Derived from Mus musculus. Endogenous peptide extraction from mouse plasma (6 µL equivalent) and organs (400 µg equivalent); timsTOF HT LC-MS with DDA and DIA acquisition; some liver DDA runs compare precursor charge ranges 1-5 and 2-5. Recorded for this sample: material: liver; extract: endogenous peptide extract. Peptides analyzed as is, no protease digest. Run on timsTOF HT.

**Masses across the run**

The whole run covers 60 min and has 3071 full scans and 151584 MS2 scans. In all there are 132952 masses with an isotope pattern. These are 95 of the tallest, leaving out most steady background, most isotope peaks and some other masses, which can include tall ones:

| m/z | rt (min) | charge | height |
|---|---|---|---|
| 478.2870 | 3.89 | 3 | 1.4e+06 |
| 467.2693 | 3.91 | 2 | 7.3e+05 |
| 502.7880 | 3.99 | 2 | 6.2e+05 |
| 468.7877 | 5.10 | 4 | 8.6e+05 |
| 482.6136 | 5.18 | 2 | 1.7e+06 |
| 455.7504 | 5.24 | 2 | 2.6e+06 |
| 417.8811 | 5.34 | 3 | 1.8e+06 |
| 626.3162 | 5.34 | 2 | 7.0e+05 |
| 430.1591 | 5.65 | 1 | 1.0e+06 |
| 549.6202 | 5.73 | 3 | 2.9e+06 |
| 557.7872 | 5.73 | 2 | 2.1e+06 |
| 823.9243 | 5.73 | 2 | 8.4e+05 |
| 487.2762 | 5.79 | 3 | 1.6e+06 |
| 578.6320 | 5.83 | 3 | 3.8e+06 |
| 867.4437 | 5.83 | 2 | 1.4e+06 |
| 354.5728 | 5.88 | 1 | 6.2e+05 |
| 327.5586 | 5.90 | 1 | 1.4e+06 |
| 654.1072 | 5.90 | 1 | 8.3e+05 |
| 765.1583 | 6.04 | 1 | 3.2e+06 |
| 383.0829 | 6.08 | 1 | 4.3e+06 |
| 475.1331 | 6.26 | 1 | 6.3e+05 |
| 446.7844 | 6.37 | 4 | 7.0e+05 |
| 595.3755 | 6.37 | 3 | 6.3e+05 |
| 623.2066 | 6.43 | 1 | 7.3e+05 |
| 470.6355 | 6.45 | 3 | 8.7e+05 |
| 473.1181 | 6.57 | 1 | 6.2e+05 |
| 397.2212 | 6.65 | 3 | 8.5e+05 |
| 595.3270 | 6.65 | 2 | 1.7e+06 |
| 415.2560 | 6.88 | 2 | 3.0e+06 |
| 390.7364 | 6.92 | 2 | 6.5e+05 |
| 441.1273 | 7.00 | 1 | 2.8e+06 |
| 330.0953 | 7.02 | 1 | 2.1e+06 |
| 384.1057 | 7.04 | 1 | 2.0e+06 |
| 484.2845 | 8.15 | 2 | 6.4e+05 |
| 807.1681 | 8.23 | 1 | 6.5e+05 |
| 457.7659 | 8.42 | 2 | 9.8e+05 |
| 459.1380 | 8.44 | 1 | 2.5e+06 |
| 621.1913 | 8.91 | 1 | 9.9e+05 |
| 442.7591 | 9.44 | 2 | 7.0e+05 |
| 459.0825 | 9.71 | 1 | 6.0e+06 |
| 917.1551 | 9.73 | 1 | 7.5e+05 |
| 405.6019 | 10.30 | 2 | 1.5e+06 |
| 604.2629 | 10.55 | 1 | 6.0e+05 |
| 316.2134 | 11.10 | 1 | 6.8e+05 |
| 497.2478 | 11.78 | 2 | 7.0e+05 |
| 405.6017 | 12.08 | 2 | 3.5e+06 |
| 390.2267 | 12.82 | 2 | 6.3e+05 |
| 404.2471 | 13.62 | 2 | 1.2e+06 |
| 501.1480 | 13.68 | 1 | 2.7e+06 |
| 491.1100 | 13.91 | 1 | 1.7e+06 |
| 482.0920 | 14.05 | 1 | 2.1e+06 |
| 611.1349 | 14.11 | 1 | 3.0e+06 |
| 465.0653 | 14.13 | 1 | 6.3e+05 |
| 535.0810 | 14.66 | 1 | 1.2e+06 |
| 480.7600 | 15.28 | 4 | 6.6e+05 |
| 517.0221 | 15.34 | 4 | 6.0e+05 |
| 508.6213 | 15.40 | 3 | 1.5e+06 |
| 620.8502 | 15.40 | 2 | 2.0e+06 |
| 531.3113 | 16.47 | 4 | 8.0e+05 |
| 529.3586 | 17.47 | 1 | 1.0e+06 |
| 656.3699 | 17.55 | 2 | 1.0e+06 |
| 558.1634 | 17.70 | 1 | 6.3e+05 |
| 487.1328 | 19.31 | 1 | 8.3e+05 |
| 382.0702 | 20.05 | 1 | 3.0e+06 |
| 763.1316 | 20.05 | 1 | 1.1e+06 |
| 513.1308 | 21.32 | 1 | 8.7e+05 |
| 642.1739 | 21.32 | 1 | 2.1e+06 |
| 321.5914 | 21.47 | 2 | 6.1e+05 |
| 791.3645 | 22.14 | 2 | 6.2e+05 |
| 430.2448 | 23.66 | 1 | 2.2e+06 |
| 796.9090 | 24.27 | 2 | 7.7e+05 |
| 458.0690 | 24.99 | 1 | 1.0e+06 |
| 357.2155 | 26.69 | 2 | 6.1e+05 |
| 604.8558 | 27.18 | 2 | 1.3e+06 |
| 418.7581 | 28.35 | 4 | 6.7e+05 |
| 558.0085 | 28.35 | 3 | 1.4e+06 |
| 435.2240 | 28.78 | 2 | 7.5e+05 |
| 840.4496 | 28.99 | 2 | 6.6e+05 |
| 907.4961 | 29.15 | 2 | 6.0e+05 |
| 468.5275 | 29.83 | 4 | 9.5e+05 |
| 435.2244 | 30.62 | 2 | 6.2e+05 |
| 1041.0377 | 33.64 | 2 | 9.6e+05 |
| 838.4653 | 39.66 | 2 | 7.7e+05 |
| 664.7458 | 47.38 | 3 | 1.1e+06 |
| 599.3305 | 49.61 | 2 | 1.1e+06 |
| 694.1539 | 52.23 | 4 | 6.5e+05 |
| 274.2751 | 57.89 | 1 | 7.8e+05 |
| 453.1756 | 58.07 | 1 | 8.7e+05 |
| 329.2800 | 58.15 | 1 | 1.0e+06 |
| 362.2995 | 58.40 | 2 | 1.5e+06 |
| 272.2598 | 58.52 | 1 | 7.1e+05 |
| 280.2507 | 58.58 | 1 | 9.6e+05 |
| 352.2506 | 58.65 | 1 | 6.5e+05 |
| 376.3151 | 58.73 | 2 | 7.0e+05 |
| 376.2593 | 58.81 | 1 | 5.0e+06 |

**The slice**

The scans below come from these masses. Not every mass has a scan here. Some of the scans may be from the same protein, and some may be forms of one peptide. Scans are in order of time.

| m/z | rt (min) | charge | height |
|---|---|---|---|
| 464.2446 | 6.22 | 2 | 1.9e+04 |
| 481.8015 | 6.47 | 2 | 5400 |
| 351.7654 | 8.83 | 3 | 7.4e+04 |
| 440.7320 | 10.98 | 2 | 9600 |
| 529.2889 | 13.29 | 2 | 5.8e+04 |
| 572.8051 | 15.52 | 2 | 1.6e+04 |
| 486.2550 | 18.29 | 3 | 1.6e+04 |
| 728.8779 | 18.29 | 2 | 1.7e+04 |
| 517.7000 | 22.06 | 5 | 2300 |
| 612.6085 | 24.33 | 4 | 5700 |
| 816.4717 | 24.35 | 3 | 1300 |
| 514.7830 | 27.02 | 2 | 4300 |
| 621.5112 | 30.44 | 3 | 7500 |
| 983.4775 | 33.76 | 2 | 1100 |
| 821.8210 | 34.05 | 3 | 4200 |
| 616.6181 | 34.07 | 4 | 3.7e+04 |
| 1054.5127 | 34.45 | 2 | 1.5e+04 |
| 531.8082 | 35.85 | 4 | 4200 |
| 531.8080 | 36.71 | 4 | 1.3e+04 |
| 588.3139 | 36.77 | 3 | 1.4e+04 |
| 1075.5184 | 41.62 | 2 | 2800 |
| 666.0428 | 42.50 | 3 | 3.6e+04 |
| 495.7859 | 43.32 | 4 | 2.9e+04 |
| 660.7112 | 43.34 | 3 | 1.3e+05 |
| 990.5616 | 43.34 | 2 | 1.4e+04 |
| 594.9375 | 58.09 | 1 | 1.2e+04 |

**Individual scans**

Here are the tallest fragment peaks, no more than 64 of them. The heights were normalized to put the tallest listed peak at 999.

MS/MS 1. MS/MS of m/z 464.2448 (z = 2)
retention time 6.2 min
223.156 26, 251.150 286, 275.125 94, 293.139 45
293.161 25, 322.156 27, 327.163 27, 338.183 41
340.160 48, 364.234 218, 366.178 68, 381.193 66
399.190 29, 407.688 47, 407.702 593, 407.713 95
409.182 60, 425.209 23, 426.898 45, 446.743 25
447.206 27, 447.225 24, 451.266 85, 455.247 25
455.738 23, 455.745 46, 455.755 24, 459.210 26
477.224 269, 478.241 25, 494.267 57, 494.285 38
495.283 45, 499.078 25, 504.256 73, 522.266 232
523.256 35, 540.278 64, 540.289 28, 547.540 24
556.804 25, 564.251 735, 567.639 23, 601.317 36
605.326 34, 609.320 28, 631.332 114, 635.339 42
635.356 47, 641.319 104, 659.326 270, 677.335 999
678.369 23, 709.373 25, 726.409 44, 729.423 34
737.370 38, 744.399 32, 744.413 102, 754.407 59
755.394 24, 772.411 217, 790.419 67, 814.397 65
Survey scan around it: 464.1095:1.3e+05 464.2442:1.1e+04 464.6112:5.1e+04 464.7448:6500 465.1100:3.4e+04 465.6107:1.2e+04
Fragment assignments: 293.14 -> y2 | 477.22 -> y4 | 564.25 -> y5 | 677.34 -> y6 | 814.40 -> y7 | 407.70 -> y7²⁺ | 251.15 -> b2 | 364.23 -> b3 | 451.27 -> b4 | 635.36 -> b6 | 772.41 -> b7 | 275.13 -> y2-H2O | 459.21 -> y4-H2O | 659.33 -> y6-H2O | 754.41 -> b7-H2O | 223.16 -> a2 | 744.41 -> a7 | 338.18 -> int HLS | 409.18 -> int SPSH
Top hit: IHLSPSHH
Confidence: almost certain, 99%

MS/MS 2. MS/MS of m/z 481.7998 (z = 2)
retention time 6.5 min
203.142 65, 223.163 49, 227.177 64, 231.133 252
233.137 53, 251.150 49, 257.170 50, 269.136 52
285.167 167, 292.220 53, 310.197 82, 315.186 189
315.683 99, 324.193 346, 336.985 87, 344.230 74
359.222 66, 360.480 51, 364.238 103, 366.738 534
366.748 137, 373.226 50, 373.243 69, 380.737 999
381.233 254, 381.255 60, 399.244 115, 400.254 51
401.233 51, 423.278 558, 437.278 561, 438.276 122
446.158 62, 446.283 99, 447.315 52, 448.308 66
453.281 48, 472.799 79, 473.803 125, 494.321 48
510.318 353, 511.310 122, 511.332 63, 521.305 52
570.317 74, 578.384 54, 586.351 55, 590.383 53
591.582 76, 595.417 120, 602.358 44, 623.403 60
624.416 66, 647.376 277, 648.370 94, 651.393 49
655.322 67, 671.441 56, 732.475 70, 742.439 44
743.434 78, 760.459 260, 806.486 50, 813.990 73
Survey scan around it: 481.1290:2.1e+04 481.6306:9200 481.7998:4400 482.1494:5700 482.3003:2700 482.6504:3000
Fragment assignments: 203.14 -> y2 | 453.28 -> y4 | 806.49 -> y7 | 285.17 -> b2 | 510.32 -> b4 | 647.38 -> b5 | 324.19 -> b5²⁺ | 760.46 -> b6 | 380.74 -> b6²⁺ | 437.28 -> b7²⁺ | 315.19 -> b5-H2O²⁺ | 315.68 -> b5-NH3²⁺ | 742.44 -> b6-H2O | 743.43 -> b6-NH3 | 257.17 -> a2 | 472.80 -> p-H2O²⁺ | 227.18 -> int LL | 251.15 -> int HL | 364.24 -> int HLL
Top hit: RQPKHLLA
Confidence: almost certain, 99%

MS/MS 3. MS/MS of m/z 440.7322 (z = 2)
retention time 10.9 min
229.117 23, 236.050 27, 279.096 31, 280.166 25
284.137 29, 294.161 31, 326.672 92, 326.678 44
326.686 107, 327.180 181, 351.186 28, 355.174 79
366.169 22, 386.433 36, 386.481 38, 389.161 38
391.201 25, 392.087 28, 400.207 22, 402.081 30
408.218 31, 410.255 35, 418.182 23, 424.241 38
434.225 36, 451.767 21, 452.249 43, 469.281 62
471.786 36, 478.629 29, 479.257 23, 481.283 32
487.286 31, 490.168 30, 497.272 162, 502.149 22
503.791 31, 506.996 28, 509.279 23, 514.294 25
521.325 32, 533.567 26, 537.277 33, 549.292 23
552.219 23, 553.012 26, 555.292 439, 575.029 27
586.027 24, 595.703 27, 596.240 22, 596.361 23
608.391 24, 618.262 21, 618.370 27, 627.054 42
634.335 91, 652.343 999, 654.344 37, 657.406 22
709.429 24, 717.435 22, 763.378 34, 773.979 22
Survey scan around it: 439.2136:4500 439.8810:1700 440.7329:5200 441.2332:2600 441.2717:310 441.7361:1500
Fragment assignments: 284.14 -> y3 | 355.17 -> y4 | 555.29 -> y6 | 652.34 -> y7 | 326.67 -> y7²⁺ | 391.20 -> y8²⁺ | 229.12 -> b2 | 654.34 -> b7 | 537.28 -> y6-H2O | 634.34 -> y7-H2O | 763.38 -> y8-H2O | 497.27 -> int PLSAGA
Top hit: VEPLSAGAH
Confidence: almost certain, 99%

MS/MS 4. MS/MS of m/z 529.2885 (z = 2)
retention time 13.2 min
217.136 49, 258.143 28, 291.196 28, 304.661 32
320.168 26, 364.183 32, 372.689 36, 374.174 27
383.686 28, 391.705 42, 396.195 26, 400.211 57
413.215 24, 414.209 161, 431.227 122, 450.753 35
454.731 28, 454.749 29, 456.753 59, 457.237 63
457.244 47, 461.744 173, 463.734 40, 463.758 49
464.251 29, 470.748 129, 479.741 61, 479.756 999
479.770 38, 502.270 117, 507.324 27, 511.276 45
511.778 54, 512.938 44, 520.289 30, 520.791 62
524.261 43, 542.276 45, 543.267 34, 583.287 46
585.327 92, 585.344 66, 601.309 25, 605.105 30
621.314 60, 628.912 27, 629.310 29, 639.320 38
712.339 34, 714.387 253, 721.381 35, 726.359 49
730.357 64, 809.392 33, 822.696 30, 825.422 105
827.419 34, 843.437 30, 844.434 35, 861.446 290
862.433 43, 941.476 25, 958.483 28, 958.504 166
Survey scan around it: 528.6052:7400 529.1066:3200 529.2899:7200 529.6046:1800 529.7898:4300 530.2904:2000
Fragment assignments: 457.24 -> y4 | 585.33 -> y5 | 714.39 -> y6 | 861.45 -> y7 | 431.23 -> y7²⁺ | 958.50 -> y8 | 479.76 -> y8²⁺ | 825.42 -> b7 | 413.22 -> b7²⁺ | 463.73 -> b8²⁺ | 843.44 -> y7-H2O | 844.43 -> y7-NH3 | 941.48 -> y8-NH3 | 470.75 -> y8-H2O²⁺ | 454.73 -> b8-H2O²⁺ | 520.29 -> p-H2O²⁺ | 258.14 -> int EK | 639.32 -> int PFEKH | 726.36 -> int PFEKHS
Top hit: VPFEKHSTL
Confidence: almost certain, 99%

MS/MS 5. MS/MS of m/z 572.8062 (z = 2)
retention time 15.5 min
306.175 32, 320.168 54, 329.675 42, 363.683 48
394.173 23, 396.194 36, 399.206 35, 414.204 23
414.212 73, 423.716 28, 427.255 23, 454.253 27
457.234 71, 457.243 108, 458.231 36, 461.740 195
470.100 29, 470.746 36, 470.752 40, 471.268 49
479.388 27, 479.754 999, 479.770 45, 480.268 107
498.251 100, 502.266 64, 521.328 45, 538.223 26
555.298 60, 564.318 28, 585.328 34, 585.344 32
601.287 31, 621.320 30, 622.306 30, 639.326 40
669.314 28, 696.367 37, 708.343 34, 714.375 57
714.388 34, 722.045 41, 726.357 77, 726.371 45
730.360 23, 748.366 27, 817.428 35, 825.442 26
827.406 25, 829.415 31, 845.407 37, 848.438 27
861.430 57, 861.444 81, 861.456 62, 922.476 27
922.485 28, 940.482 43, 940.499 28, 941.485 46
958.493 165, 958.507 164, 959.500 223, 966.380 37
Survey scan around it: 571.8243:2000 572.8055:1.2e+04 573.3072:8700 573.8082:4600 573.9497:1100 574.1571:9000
Compared with scan 4, the neutral mass is about 87.04 Da heavier. Recurring here: that scan's y4, y5, y6, y7, y8 and y8²⁺.
Fragment assignments: 457.24 -> y4 | 585.33 -> y5 | 714.38 -> y6 | 861.44 -> y7 | 958.49 -> y8 | 479.75 -> y8²⁺ | 825.44 -> b7 | 696.37 -> y6-H2O | 940.48 -> y8-H2O | 941.49 -> y8-NH3 | 470.75 -> y8-H2O²⁺ | 498.25 -> b9-H2O²⁺ | 502.27 -> int PFEK | 639.33 -> int PFEKH | 726.36 -> int PFEKHS
Top hit: SVPFEKHSTL
Confidence: almost certain, 99%

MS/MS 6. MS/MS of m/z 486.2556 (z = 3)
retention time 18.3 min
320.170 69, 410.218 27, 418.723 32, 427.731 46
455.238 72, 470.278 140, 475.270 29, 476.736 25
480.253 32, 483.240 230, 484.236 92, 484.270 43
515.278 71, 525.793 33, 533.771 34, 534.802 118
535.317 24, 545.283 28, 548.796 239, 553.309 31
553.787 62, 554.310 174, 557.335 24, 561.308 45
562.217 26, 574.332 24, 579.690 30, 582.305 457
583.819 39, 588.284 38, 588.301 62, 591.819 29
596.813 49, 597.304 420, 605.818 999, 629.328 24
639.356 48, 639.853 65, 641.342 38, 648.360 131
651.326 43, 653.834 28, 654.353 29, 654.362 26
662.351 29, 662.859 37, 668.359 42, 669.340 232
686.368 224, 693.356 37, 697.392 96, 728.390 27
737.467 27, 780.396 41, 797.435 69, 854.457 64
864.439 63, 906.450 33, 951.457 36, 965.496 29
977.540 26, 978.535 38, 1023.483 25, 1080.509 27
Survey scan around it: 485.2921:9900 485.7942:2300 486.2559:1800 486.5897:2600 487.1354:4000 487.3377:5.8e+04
Fragment assignments: 320.17 -> b2 | 483.24 -> b3 | 582.31 -> b4 | 669.34 -> b5 | 797.44 -> b6 | 854.46 -> b7 | 427.73 -> b7²⁺ | 484.27 -> b8²⁺ | 548.80 -> b9²⁺ | 605.82 -> b10²⁺ | 662.35 -> b11²⁺ | 651.33 -> b5-H2O | 418.72 -> b7-H2O²⁺ | 475.27 -> b8-H2O²⁺ | 596.81 -> b10-H2O²⁺ | 597.30 -> b10-NH3²⁺ | 455.24 -> a3 | 554.31 -> a4 | 641.34 -> a5 | 480.25 -> p-H2O³⁺
Top hit: RYYVSKGLENID
Confidence: almost certain, 99%

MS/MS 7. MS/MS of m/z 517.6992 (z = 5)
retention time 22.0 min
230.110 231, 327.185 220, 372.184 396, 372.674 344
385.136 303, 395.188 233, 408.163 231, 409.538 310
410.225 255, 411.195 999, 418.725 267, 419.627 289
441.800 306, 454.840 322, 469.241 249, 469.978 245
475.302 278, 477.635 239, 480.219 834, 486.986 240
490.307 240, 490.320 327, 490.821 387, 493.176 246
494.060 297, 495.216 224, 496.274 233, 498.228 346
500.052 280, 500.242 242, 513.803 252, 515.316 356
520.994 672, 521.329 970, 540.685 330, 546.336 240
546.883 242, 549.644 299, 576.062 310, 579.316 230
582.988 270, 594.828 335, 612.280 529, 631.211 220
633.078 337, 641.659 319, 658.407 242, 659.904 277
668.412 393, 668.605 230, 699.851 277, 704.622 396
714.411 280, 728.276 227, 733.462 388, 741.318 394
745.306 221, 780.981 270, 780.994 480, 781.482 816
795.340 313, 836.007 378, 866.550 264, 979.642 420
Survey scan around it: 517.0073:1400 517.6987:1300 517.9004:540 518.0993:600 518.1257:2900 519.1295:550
Fragment assignments: 441.80 -> y7²⁺ | 979.64 -> y8 | 490.32 -> y8²⁺ | 668.41 -> y11²⁺ | 780.98 -> y13²⁺ | 520.99 -> y13³⁺ | 658.41 -> y17³⁺ | 411.20 -> b4 | 498.23 -> b5 | 612.28 -> b6 | 741.32 -> b7 | 659.90 -> y11-NH3²⁺ | 480.22 -> b5-H2O | 795.34 -> b8-NH3 | 469.24 -> int PKQD | 490.82 -> y8²⁺ iso1 | 521.33 -> y13³⁺ iso1
Top hit: HSSVSNEALVPKQDLPQIKRPLK
Confidence: highly likely, 90%

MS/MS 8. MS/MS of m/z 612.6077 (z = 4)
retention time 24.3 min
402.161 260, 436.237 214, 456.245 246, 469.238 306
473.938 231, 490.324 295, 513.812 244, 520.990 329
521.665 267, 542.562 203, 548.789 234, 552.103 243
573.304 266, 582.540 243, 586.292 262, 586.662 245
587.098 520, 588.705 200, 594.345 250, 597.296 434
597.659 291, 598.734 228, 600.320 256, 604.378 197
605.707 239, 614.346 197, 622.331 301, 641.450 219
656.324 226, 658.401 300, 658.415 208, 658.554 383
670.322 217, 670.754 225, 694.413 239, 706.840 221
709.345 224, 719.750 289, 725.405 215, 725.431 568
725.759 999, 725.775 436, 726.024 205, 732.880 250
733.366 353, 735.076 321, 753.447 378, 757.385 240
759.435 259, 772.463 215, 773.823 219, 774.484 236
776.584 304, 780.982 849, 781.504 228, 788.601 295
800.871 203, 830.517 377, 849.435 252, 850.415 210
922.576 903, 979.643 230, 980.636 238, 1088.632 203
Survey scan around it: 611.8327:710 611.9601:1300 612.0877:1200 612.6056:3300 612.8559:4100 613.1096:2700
Against scan 7, the neutral mass is about 137.06 Da lighter. The peaks in common include that scan's y8, y8²⁺, y13²⁺, y13³⁺ and y17³⁺.
Fragment assignments: 641.45 -> y5 | 979.64 -> y8 | 490.32 -> y8²⁺ | 604.38 -> y10²⁺ | 780.98 -> y13²⁺ | 520.99 -> y13³⁺ | 830.52 -> y14²⁺ | 922.58 -> y16²⁺ | 658.40 -> y17³⁺ | 725.43 -> y19³⁺ | 772.46 -> y13-NH3²⁺ | 402.16 -> int SNEA | 469.24 -> int PKQD | 725.76 -> y19³⁺ iso1
Top hit: SSVSNEALVPKQDLPQIKRPLK
Confidence: highly likely, 90%

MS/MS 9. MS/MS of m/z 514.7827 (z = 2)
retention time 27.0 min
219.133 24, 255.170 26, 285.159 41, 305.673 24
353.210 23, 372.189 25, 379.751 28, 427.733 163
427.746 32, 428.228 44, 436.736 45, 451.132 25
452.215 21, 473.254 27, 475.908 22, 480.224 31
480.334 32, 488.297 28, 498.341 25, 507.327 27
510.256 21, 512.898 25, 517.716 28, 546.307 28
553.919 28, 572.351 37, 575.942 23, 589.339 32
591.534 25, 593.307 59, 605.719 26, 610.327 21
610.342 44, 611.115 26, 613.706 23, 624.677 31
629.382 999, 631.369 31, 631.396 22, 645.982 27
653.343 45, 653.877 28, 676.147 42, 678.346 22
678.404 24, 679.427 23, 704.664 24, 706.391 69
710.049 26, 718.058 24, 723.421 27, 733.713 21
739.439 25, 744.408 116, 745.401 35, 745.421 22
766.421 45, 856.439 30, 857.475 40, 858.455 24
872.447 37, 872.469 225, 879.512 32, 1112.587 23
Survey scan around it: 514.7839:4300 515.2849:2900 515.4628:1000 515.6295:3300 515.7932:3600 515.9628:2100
Fragment assignments: 629.38 -> y5 | 744.41 -> y6 | 872.47 -> y7 | 436.74 -> y7²⁺ | 285.16 -> b3 | 653.34 -> b6 | 766.42 -> b7 | 879.51 -> b8 | 427.73 -> y7-H2O²⁺ | 428.23 -> y7-NH3²⁺ | 480.33 -> int PRIL
Top hit: GVQDPRILM
Confidence: almost certain, 99%

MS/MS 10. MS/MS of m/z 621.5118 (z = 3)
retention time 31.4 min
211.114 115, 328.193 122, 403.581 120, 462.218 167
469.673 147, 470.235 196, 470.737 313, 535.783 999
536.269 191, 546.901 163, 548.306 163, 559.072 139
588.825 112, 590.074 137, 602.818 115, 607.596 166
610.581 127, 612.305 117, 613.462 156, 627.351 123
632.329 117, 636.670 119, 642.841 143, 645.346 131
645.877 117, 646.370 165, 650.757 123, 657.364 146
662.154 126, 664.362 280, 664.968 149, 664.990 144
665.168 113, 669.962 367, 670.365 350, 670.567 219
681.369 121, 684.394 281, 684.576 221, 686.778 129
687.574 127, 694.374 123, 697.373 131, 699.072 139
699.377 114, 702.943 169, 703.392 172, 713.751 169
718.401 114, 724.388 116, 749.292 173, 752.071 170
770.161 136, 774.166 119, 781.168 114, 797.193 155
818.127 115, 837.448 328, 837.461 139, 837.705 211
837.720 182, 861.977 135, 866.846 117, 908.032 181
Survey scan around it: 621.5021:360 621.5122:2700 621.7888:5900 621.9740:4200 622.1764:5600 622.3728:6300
Fragment assignments: none made
Top hit: no peptide assigned

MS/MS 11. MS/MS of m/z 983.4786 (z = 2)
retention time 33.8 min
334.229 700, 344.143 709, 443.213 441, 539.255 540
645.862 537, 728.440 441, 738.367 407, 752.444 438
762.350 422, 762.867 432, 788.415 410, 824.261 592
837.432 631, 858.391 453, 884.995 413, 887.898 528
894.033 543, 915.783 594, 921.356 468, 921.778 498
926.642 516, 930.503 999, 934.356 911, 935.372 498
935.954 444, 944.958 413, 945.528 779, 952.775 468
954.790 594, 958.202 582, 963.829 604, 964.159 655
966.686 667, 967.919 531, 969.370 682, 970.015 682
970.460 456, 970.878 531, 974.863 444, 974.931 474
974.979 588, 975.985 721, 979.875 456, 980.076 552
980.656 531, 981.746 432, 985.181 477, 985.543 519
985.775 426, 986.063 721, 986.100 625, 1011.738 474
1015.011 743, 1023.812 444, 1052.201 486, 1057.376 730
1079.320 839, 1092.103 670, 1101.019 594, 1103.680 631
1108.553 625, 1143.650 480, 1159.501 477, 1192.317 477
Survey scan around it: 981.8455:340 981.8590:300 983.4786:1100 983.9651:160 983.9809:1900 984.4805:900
Fragment assignments: 1108.55 -> y11 | 344.14 -> b3 | 443.21 -> b4 | 858.39 -> b9 | 974.98 -> p-NH3²⁺
Top hit: EDVVATGADPSELEGGGLLH
Confidence: about even, 60%

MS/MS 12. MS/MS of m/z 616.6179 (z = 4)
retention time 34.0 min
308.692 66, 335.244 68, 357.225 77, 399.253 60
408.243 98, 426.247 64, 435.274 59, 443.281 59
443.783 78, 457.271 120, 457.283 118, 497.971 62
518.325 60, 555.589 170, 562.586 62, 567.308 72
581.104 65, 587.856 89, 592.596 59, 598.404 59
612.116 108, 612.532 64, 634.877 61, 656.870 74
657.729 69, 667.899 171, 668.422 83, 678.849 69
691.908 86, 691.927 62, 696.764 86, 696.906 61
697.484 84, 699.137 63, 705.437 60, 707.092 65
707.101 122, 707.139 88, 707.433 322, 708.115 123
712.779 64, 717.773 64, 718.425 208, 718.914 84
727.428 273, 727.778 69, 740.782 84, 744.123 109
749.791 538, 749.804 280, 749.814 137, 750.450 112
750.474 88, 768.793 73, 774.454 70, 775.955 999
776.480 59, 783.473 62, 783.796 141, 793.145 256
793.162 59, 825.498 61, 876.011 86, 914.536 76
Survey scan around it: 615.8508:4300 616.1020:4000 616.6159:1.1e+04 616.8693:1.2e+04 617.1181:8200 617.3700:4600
Fragment assignments: 691.91 -> y12²⁺ | 727.43 -> y13²⁺ | 775.96 -> y14²⁺ | 825.50 -> y15²⁺ | 876.01 -> y16²⁺ | 357.23 -> b6²⁺ | 457.27 -> b8²⁺ | 707.09 -> b19³⁺ | 749.79 -> b20³⁺ | 783.47 -> b21³⁺ | 718.43 -> y13-H2O²⁺ | 718.91 -> y13-NH3²⁺ | 612.12 -> p-H2O⁴⁺
Top hit: SEKIRVTVPALLRLTPRSTQTP
Confidence: highly likely, 90%

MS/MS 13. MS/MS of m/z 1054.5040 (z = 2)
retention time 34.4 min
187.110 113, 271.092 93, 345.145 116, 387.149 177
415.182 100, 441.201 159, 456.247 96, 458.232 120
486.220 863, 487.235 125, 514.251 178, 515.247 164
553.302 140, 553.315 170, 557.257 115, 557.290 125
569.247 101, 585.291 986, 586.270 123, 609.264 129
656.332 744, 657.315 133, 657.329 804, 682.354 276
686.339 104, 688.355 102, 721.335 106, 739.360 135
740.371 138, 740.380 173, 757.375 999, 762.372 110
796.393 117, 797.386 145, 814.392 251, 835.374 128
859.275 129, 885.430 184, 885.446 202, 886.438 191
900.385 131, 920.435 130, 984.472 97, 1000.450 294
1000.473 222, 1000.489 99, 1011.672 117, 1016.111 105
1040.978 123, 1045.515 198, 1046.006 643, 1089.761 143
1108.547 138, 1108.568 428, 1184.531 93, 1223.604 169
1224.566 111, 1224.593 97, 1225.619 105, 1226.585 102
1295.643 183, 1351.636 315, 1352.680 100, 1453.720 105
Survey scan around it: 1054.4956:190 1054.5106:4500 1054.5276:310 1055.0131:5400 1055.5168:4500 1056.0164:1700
Fragment assignments: 553.32 -> y6 | 682.35 -> y7 | 1108.57 -> y11 | 1223.60 -> y12 | 1351.64 -> y14 | 762.37 -> y16²⁺ | 387.15 -> b4 | 486.22 -> b5 | 585.29 -> b6 | 656.33 -> b7 | 757.38 -> b8 | 814.39 -> b9 | 885.43 -> b10 | 1000.45 -> b11 | 1184.53 -> b13 | 739.36 -> b8-H2O | 796.39 -> b9-H2O | 557.29 -> a6 | 1045.52 -> p-H2O²⁺ | 1046.01 -> p-NH3²⁺ | 415.18 -> int AEDV | 886.44 -> b10 iso1
Top hit: AAEDVVATGADPSELEGGGLLH
Confidence: highly likely, 90%

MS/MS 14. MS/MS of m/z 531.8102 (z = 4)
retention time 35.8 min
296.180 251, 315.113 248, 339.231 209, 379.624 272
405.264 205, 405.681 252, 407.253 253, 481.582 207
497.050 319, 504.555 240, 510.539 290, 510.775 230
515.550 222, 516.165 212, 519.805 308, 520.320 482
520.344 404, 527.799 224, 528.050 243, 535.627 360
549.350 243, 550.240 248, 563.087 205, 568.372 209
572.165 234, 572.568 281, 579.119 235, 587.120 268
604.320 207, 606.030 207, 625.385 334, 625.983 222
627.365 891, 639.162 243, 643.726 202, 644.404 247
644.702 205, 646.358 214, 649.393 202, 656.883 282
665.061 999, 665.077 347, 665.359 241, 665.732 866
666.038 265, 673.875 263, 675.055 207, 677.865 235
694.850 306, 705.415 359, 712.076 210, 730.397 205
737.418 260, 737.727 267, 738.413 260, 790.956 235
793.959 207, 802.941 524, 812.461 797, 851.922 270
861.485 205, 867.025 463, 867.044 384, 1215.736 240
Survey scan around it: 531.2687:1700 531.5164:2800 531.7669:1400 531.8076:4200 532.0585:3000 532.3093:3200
Fragment assignments: 520.34 -> y4 | 649.39 -> y5 | 812.46 -> y6 | 867.03 -> y14²⁺ | 656.88 -> b11²⁺ | 738.41 -> b12²⁺ | 802.94 -> b13²⁺ | 535.63 -> b13³⁺
Top hit: M[+15.9949]LMPKKNRIAIYELLFK
Confidence: about even, 50%
Not ruled out: MLM[+15.9949]PKKNRIAIYELLFK, about even, 40%
The site of the modification is ambiguous.

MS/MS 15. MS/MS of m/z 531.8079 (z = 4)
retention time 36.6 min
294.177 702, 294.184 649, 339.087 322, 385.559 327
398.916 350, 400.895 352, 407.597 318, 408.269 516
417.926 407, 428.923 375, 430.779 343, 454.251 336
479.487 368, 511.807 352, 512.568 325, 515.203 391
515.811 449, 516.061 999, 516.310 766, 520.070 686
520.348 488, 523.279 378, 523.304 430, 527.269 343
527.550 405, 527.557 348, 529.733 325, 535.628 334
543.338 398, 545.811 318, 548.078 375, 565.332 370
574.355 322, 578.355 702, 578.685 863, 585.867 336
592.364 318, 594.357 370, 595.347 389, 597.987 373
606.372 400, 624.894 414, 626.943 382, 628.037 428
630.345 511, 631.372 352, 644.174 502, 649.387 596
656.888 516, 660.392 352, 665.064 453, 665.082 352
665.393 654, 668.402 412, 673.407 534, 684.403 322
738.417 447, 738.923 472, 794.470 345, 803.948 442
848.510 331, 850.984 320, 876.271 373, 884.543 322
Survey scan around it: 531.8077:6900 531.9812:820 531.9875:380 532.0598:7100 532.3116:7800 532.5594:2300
Fragment assignments: 294.18 -> y2 | 520.35 -> y4 | 649.39 -> y5 | 578.36 -> y14³⁺ | 656.89 -> b11²⁺ | 738.42 -> b12²⁺ | 535.63 -> b13³⁺ | 631.37 -> y5-H2O | 515.81 -> p-CH4SO⁴⁺ | 527.55 -> p-NH3⁴⁺ | 516.06 -> p-CH4SO⁴⁺ iso1 | 516.31 -> p-CH4SO⁴⁺ iso2 | 578.69 -> y14³⁺ iso1 | 738.92 -> b12²⁺ iso1
Top hit: M[+15.9949]LMPKKNRIAIYELLFK
Confidence: about even, 50%
Not ruled out: MLM[+15.9949]PKKNRIAIYELLFK, about even, 40%
The site of the modification is ambiguous.

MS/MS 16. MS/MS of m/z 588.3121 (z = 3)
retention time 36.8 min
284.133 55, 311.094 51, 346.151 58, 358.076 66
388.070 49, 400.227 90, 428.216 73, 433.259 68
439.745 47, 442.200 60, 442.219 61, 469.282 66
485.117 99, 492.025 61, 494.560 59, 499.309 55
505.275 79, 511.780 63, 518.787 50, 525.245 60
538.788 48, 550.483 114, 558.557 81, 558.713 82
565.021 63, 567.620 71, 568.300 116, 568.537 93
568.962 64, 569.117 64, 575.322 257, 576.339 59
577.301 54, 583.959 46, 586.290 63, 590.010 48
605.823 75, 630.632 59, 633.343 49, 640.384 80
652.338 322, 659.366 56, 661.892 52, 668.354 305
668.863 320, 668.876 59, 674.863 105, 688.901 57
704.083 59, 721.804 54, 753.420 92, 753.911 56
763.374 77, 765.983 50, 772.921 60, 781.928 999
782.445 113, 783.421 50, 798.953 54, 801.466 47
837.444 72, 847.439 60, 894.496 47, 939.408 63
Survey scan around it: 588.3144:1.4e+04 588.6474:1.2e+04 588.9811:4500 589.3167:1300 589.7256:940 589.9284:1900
Fragment assignments: 284.13 -> y3 | 442.20 -> y5 | 652.34 -> y7 | 518.79 -> y10²⁺ | 575.32 -> y11²⁺ | 668.35 -> y12²⁺ | 753.42 -> y14²⁺ | 781.93 -> y15²⁺ | 428.22 -> b5 | 763.37 -> y8-H2O | 659.37 -> y12-H2O²⁺ | 772.92 -> y15-H2O²⁺ | 837.44 -> y16-H2O²⁺
Top hit: AEGGLWLRVEPLSAGAH
Confidence: almost certain, 99%

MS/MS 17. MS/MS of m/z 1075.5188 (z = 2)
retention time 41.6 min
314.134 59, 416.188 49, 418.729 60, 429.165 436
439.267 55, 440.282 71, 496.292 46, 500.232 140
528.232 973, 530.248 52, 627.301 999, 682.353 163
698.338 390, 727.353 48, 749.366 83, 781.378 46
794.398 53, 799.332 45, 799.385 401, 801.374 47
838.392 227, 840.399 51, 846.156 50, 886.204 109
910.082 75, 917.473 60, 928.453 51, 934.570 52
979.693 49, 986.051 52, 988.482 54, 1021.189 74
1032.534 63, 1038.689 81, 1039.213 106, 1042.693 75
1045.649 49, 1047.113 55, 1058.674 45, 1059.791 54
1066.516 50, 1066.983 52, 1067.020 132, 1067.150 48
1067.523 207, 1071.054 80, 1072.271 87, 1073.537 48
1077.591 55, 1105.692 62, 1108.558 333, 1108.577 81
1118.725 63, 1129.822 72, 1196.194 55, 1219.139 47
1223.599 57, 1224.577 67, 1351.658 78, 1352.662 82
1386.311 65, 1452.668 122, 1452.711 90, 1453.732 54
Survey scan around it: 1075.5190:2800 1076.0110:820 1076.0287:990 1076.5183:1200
Relative to scan 13, the neutral mass is about 42.03 Da heavier. Shared peaks include that scan's y7, y11, y12 and y14.
Fragment assignments: 439.27 -> y4 | 496.29 -> y5 | 682.35 -> y7 | 1108.56 -> y11 | 1223.60 -> y12 | 1351.66 -> y14 | 1452.71 -> y15 | 314.13 -> b3 | 429.17 -> b4 | 528.23 -> b5 | 627.30 -> b6 | 698.34 -> b7 | 799.39 -> b8 | 781.38 -> b8-H2O | 838.39 -> b9-H2O | 1066.52 -> p-H2O²⁺ | 1067.02 -> p-NH3²⁺ | 1067.52 -> p-NH3²⁺ iso1 | 1352.66 -> y14 iso1
Top hit: [+42.0106]-AAEDVVATGADPSELEGGGLLH
Confidence: almost certain, 99%

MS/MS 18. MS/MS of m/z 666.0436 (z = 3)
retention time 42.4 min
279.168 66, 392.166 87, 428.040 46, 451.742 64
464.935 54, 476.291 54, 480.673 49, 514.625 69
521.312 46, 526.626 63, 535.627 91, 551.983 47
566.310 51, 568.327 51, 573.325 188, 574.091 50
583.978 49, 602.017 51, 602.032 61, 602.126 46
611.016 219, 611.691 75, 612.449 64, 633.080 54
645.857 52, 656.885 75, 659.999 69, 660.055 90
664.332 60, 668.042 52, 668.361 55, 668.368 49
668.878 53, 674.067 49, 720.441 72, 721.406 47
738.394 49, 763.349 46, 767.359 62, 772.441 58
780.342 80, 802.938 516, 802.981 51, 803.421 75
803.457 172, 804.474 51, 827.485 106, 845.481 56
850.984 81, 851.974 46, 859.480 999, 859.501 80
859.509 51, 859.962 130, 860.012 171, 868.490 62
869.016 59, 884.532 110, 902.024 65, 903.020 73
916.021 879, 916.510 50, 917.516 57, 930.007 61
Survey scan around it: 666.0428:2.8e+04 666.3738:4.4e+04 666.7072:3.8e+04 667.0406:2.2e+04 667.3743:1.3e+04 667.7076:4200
Fragment assignments: 279.17 -> y2 | 868.49 -> y7 | 802.98 -> y13²⁺ | 392.17 -> b3 | 656.89 -> b11²⁺ | 802.94 -> b13²⁺ | 859.48 -> b14²⁺ | 916.02 -> b15²⁺ | 859.50 -> y14-H2O²⁺
Top hit: M[+15.9949]LMPKKNRIAIYELLF
Confidence: about even, 50%
Not ruled out: MLM[+15.9949]PKKNRIAIYELLF, about even, 40%
The site of the modification is ambiguous.

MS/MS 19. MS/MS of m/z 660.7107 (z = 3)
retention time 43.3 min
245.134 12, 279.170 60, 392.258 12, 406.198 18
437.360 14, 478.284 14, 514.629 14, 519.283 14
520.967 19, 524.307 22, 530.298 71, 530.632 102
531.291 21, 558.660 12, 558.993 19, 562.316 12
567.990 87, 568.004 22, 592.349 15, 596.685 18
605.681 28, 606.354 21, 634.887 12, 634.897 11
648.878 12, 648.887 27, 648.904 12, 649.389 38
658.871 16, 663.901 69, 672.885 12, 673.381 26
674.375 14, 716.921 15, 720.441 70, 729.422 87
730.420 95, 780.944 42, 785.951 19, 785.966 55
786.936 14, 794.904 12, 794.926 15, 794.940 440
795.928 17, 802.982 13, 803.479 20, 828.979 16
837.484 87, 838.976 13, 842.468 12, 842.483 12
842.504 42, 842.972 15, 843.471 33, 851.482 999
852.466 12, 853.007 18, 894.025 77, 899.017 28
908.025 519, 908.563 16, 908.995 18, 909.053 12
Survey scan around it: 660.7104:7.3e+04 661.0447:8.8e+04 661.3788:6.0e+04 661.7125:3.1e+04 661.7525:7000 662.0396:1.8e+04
Fragment assignments: 279.17 -> y2 | 392.26 -> y3 | 802.98 -> y13²⁺ | 245.13 -> b2 | 729.42 -> b6 | 843.47 -> b7 | 592.35 -> b10²⁺ | 648.89 -> b11²⁺ | 730.42 -> b12²⁺ | 794.94 -> b13²⁺ | 851.48 -> b14²⁺ | 908.03 -> b15²⁺ | 842.47 -> b14-H2O²⁺ | 842.97 -> b14-NH3²⁺ | 899.02 -> b15-H2O²⁺ | 406.20 -> int IYE | 519.28 -> int IYEL | 649.39 -> b11²⁺ iso1 | 803.48 -> y13²⁺ iso1
Top hit: MLMPKKNRIAIYELLF
Confidence: almost certain, 99%

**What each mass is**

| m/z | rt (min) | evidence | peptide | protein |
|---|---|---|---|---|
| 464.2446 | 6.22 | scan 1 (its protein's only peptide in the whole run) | IHLSPSHH | Sdhd (rests on one peptide) |
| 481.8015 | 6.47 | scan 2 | RQPKHLLA | Eif2s2 |
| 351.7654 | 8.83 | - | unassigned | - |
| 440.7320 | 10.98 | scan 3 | VEPLSAGAH | Cyp4f14 |
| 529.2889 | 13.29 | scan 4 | VPFEKHSTL | Pgls |
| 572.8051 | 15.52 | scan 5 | SVPFEKHSTL | Pgls |
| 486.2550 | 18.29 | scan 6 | RYYVSKGLENID | Ndufa1 |
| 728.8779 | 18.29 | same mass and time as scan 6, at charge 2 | RYYVSKGLENID | Ndufa1 |
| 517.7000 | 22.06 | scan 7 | HSSVSNEALVPKQDLPQIKRPLK | Rmnd1 |
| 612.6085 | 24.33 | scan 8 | SSVSNEALVPKQDLPQIKRPLK | Rmnd1 |
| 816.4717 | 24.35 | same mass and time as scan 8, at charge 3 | SSVSNEALVPKQDLPQIKRPLK | Rmnd1 |
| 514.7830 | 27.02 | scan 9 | GVQDPRILM | Pgrmc1 |
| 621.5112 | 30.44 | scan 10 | unassigned | - |
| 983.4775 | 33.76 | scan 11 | EDVVATGADPSELEGGGLLH (uncertain) | Pgrmc1, if the peptide is right |
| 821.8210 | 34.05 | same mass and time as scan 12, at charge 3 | SEKIRVTVPALLRLTPRSTQTP | Acy3 |
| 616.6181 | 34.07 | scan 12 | SEKIRVTVPALLRLTPRSTQTP | Acy3 |
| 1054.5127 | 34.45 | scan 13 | AAEDVVATGADPSELEGGGLLH | Pgrmc1 |
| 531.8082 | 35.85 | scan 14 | M[+15.9949]LMPKKNRIAIYELLFK (site uncertain) | Rps10 |
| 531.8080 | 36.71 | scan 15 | M[+15.9949]LMPKKNRIAIYELLFK (site uncertain) | Rps10 |
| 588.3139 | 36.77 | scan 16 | AEGGLWLRVEPLSAGAH | Cyp4f14 |
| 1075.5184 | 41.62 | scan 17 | [+42.0106]-AAEDVVATGADPSELEGGGLLH | Pgrmc1 |
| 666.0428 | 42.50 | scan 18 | M[+15.9949]LMPKKNRIAIYELLF (site uncertain) | Rps10 |
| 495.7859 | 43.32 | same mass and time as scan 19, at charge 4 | MLMPKKNRIAIYELLF | Rps10 |
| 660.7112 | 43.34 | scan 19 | MLMPKKNRIAIYELLF | Rps10 |
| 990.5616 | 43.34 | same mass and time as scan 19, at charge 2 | MLMPKKNRIAIYELLF | Rps10 |
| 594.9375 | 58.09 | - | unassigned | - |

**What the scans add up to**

- Scans 3 and 16: 2 peptides of Leukotriene-B4 omega-hydroxylase 3 (Cyp4f14, Q9EP75). These scans cover residues 508-524 of its 524 residues.
- Scans 4 and 5: 2 peptides of 6-phosphogluconolactonase (Pgls, Q9CQ60). These scans cover residues 248-257 of its 257 residues.
- Scans 7 and 8: 2 peptides of Required for meiotic nuclear division protein 1 homolog (Rmnd1, Q8CI78). These scans cover residues 128-150 of its 450 residues.
- Scans 9, 13 and 17: 2 peptides of Membrane-associated progesterone receptor component 1 (Pgrmc1, O55022). These scans cover residues 2-23 and 83-91 of its 195 residues. Scan 11 may belong here too.
- Scans 14, 15, 18 and 19: 2 peptides of Small ribosomal subunit protein eS10 (Rps10, P63325). These scans cover residues 1-17 of its 165 residues.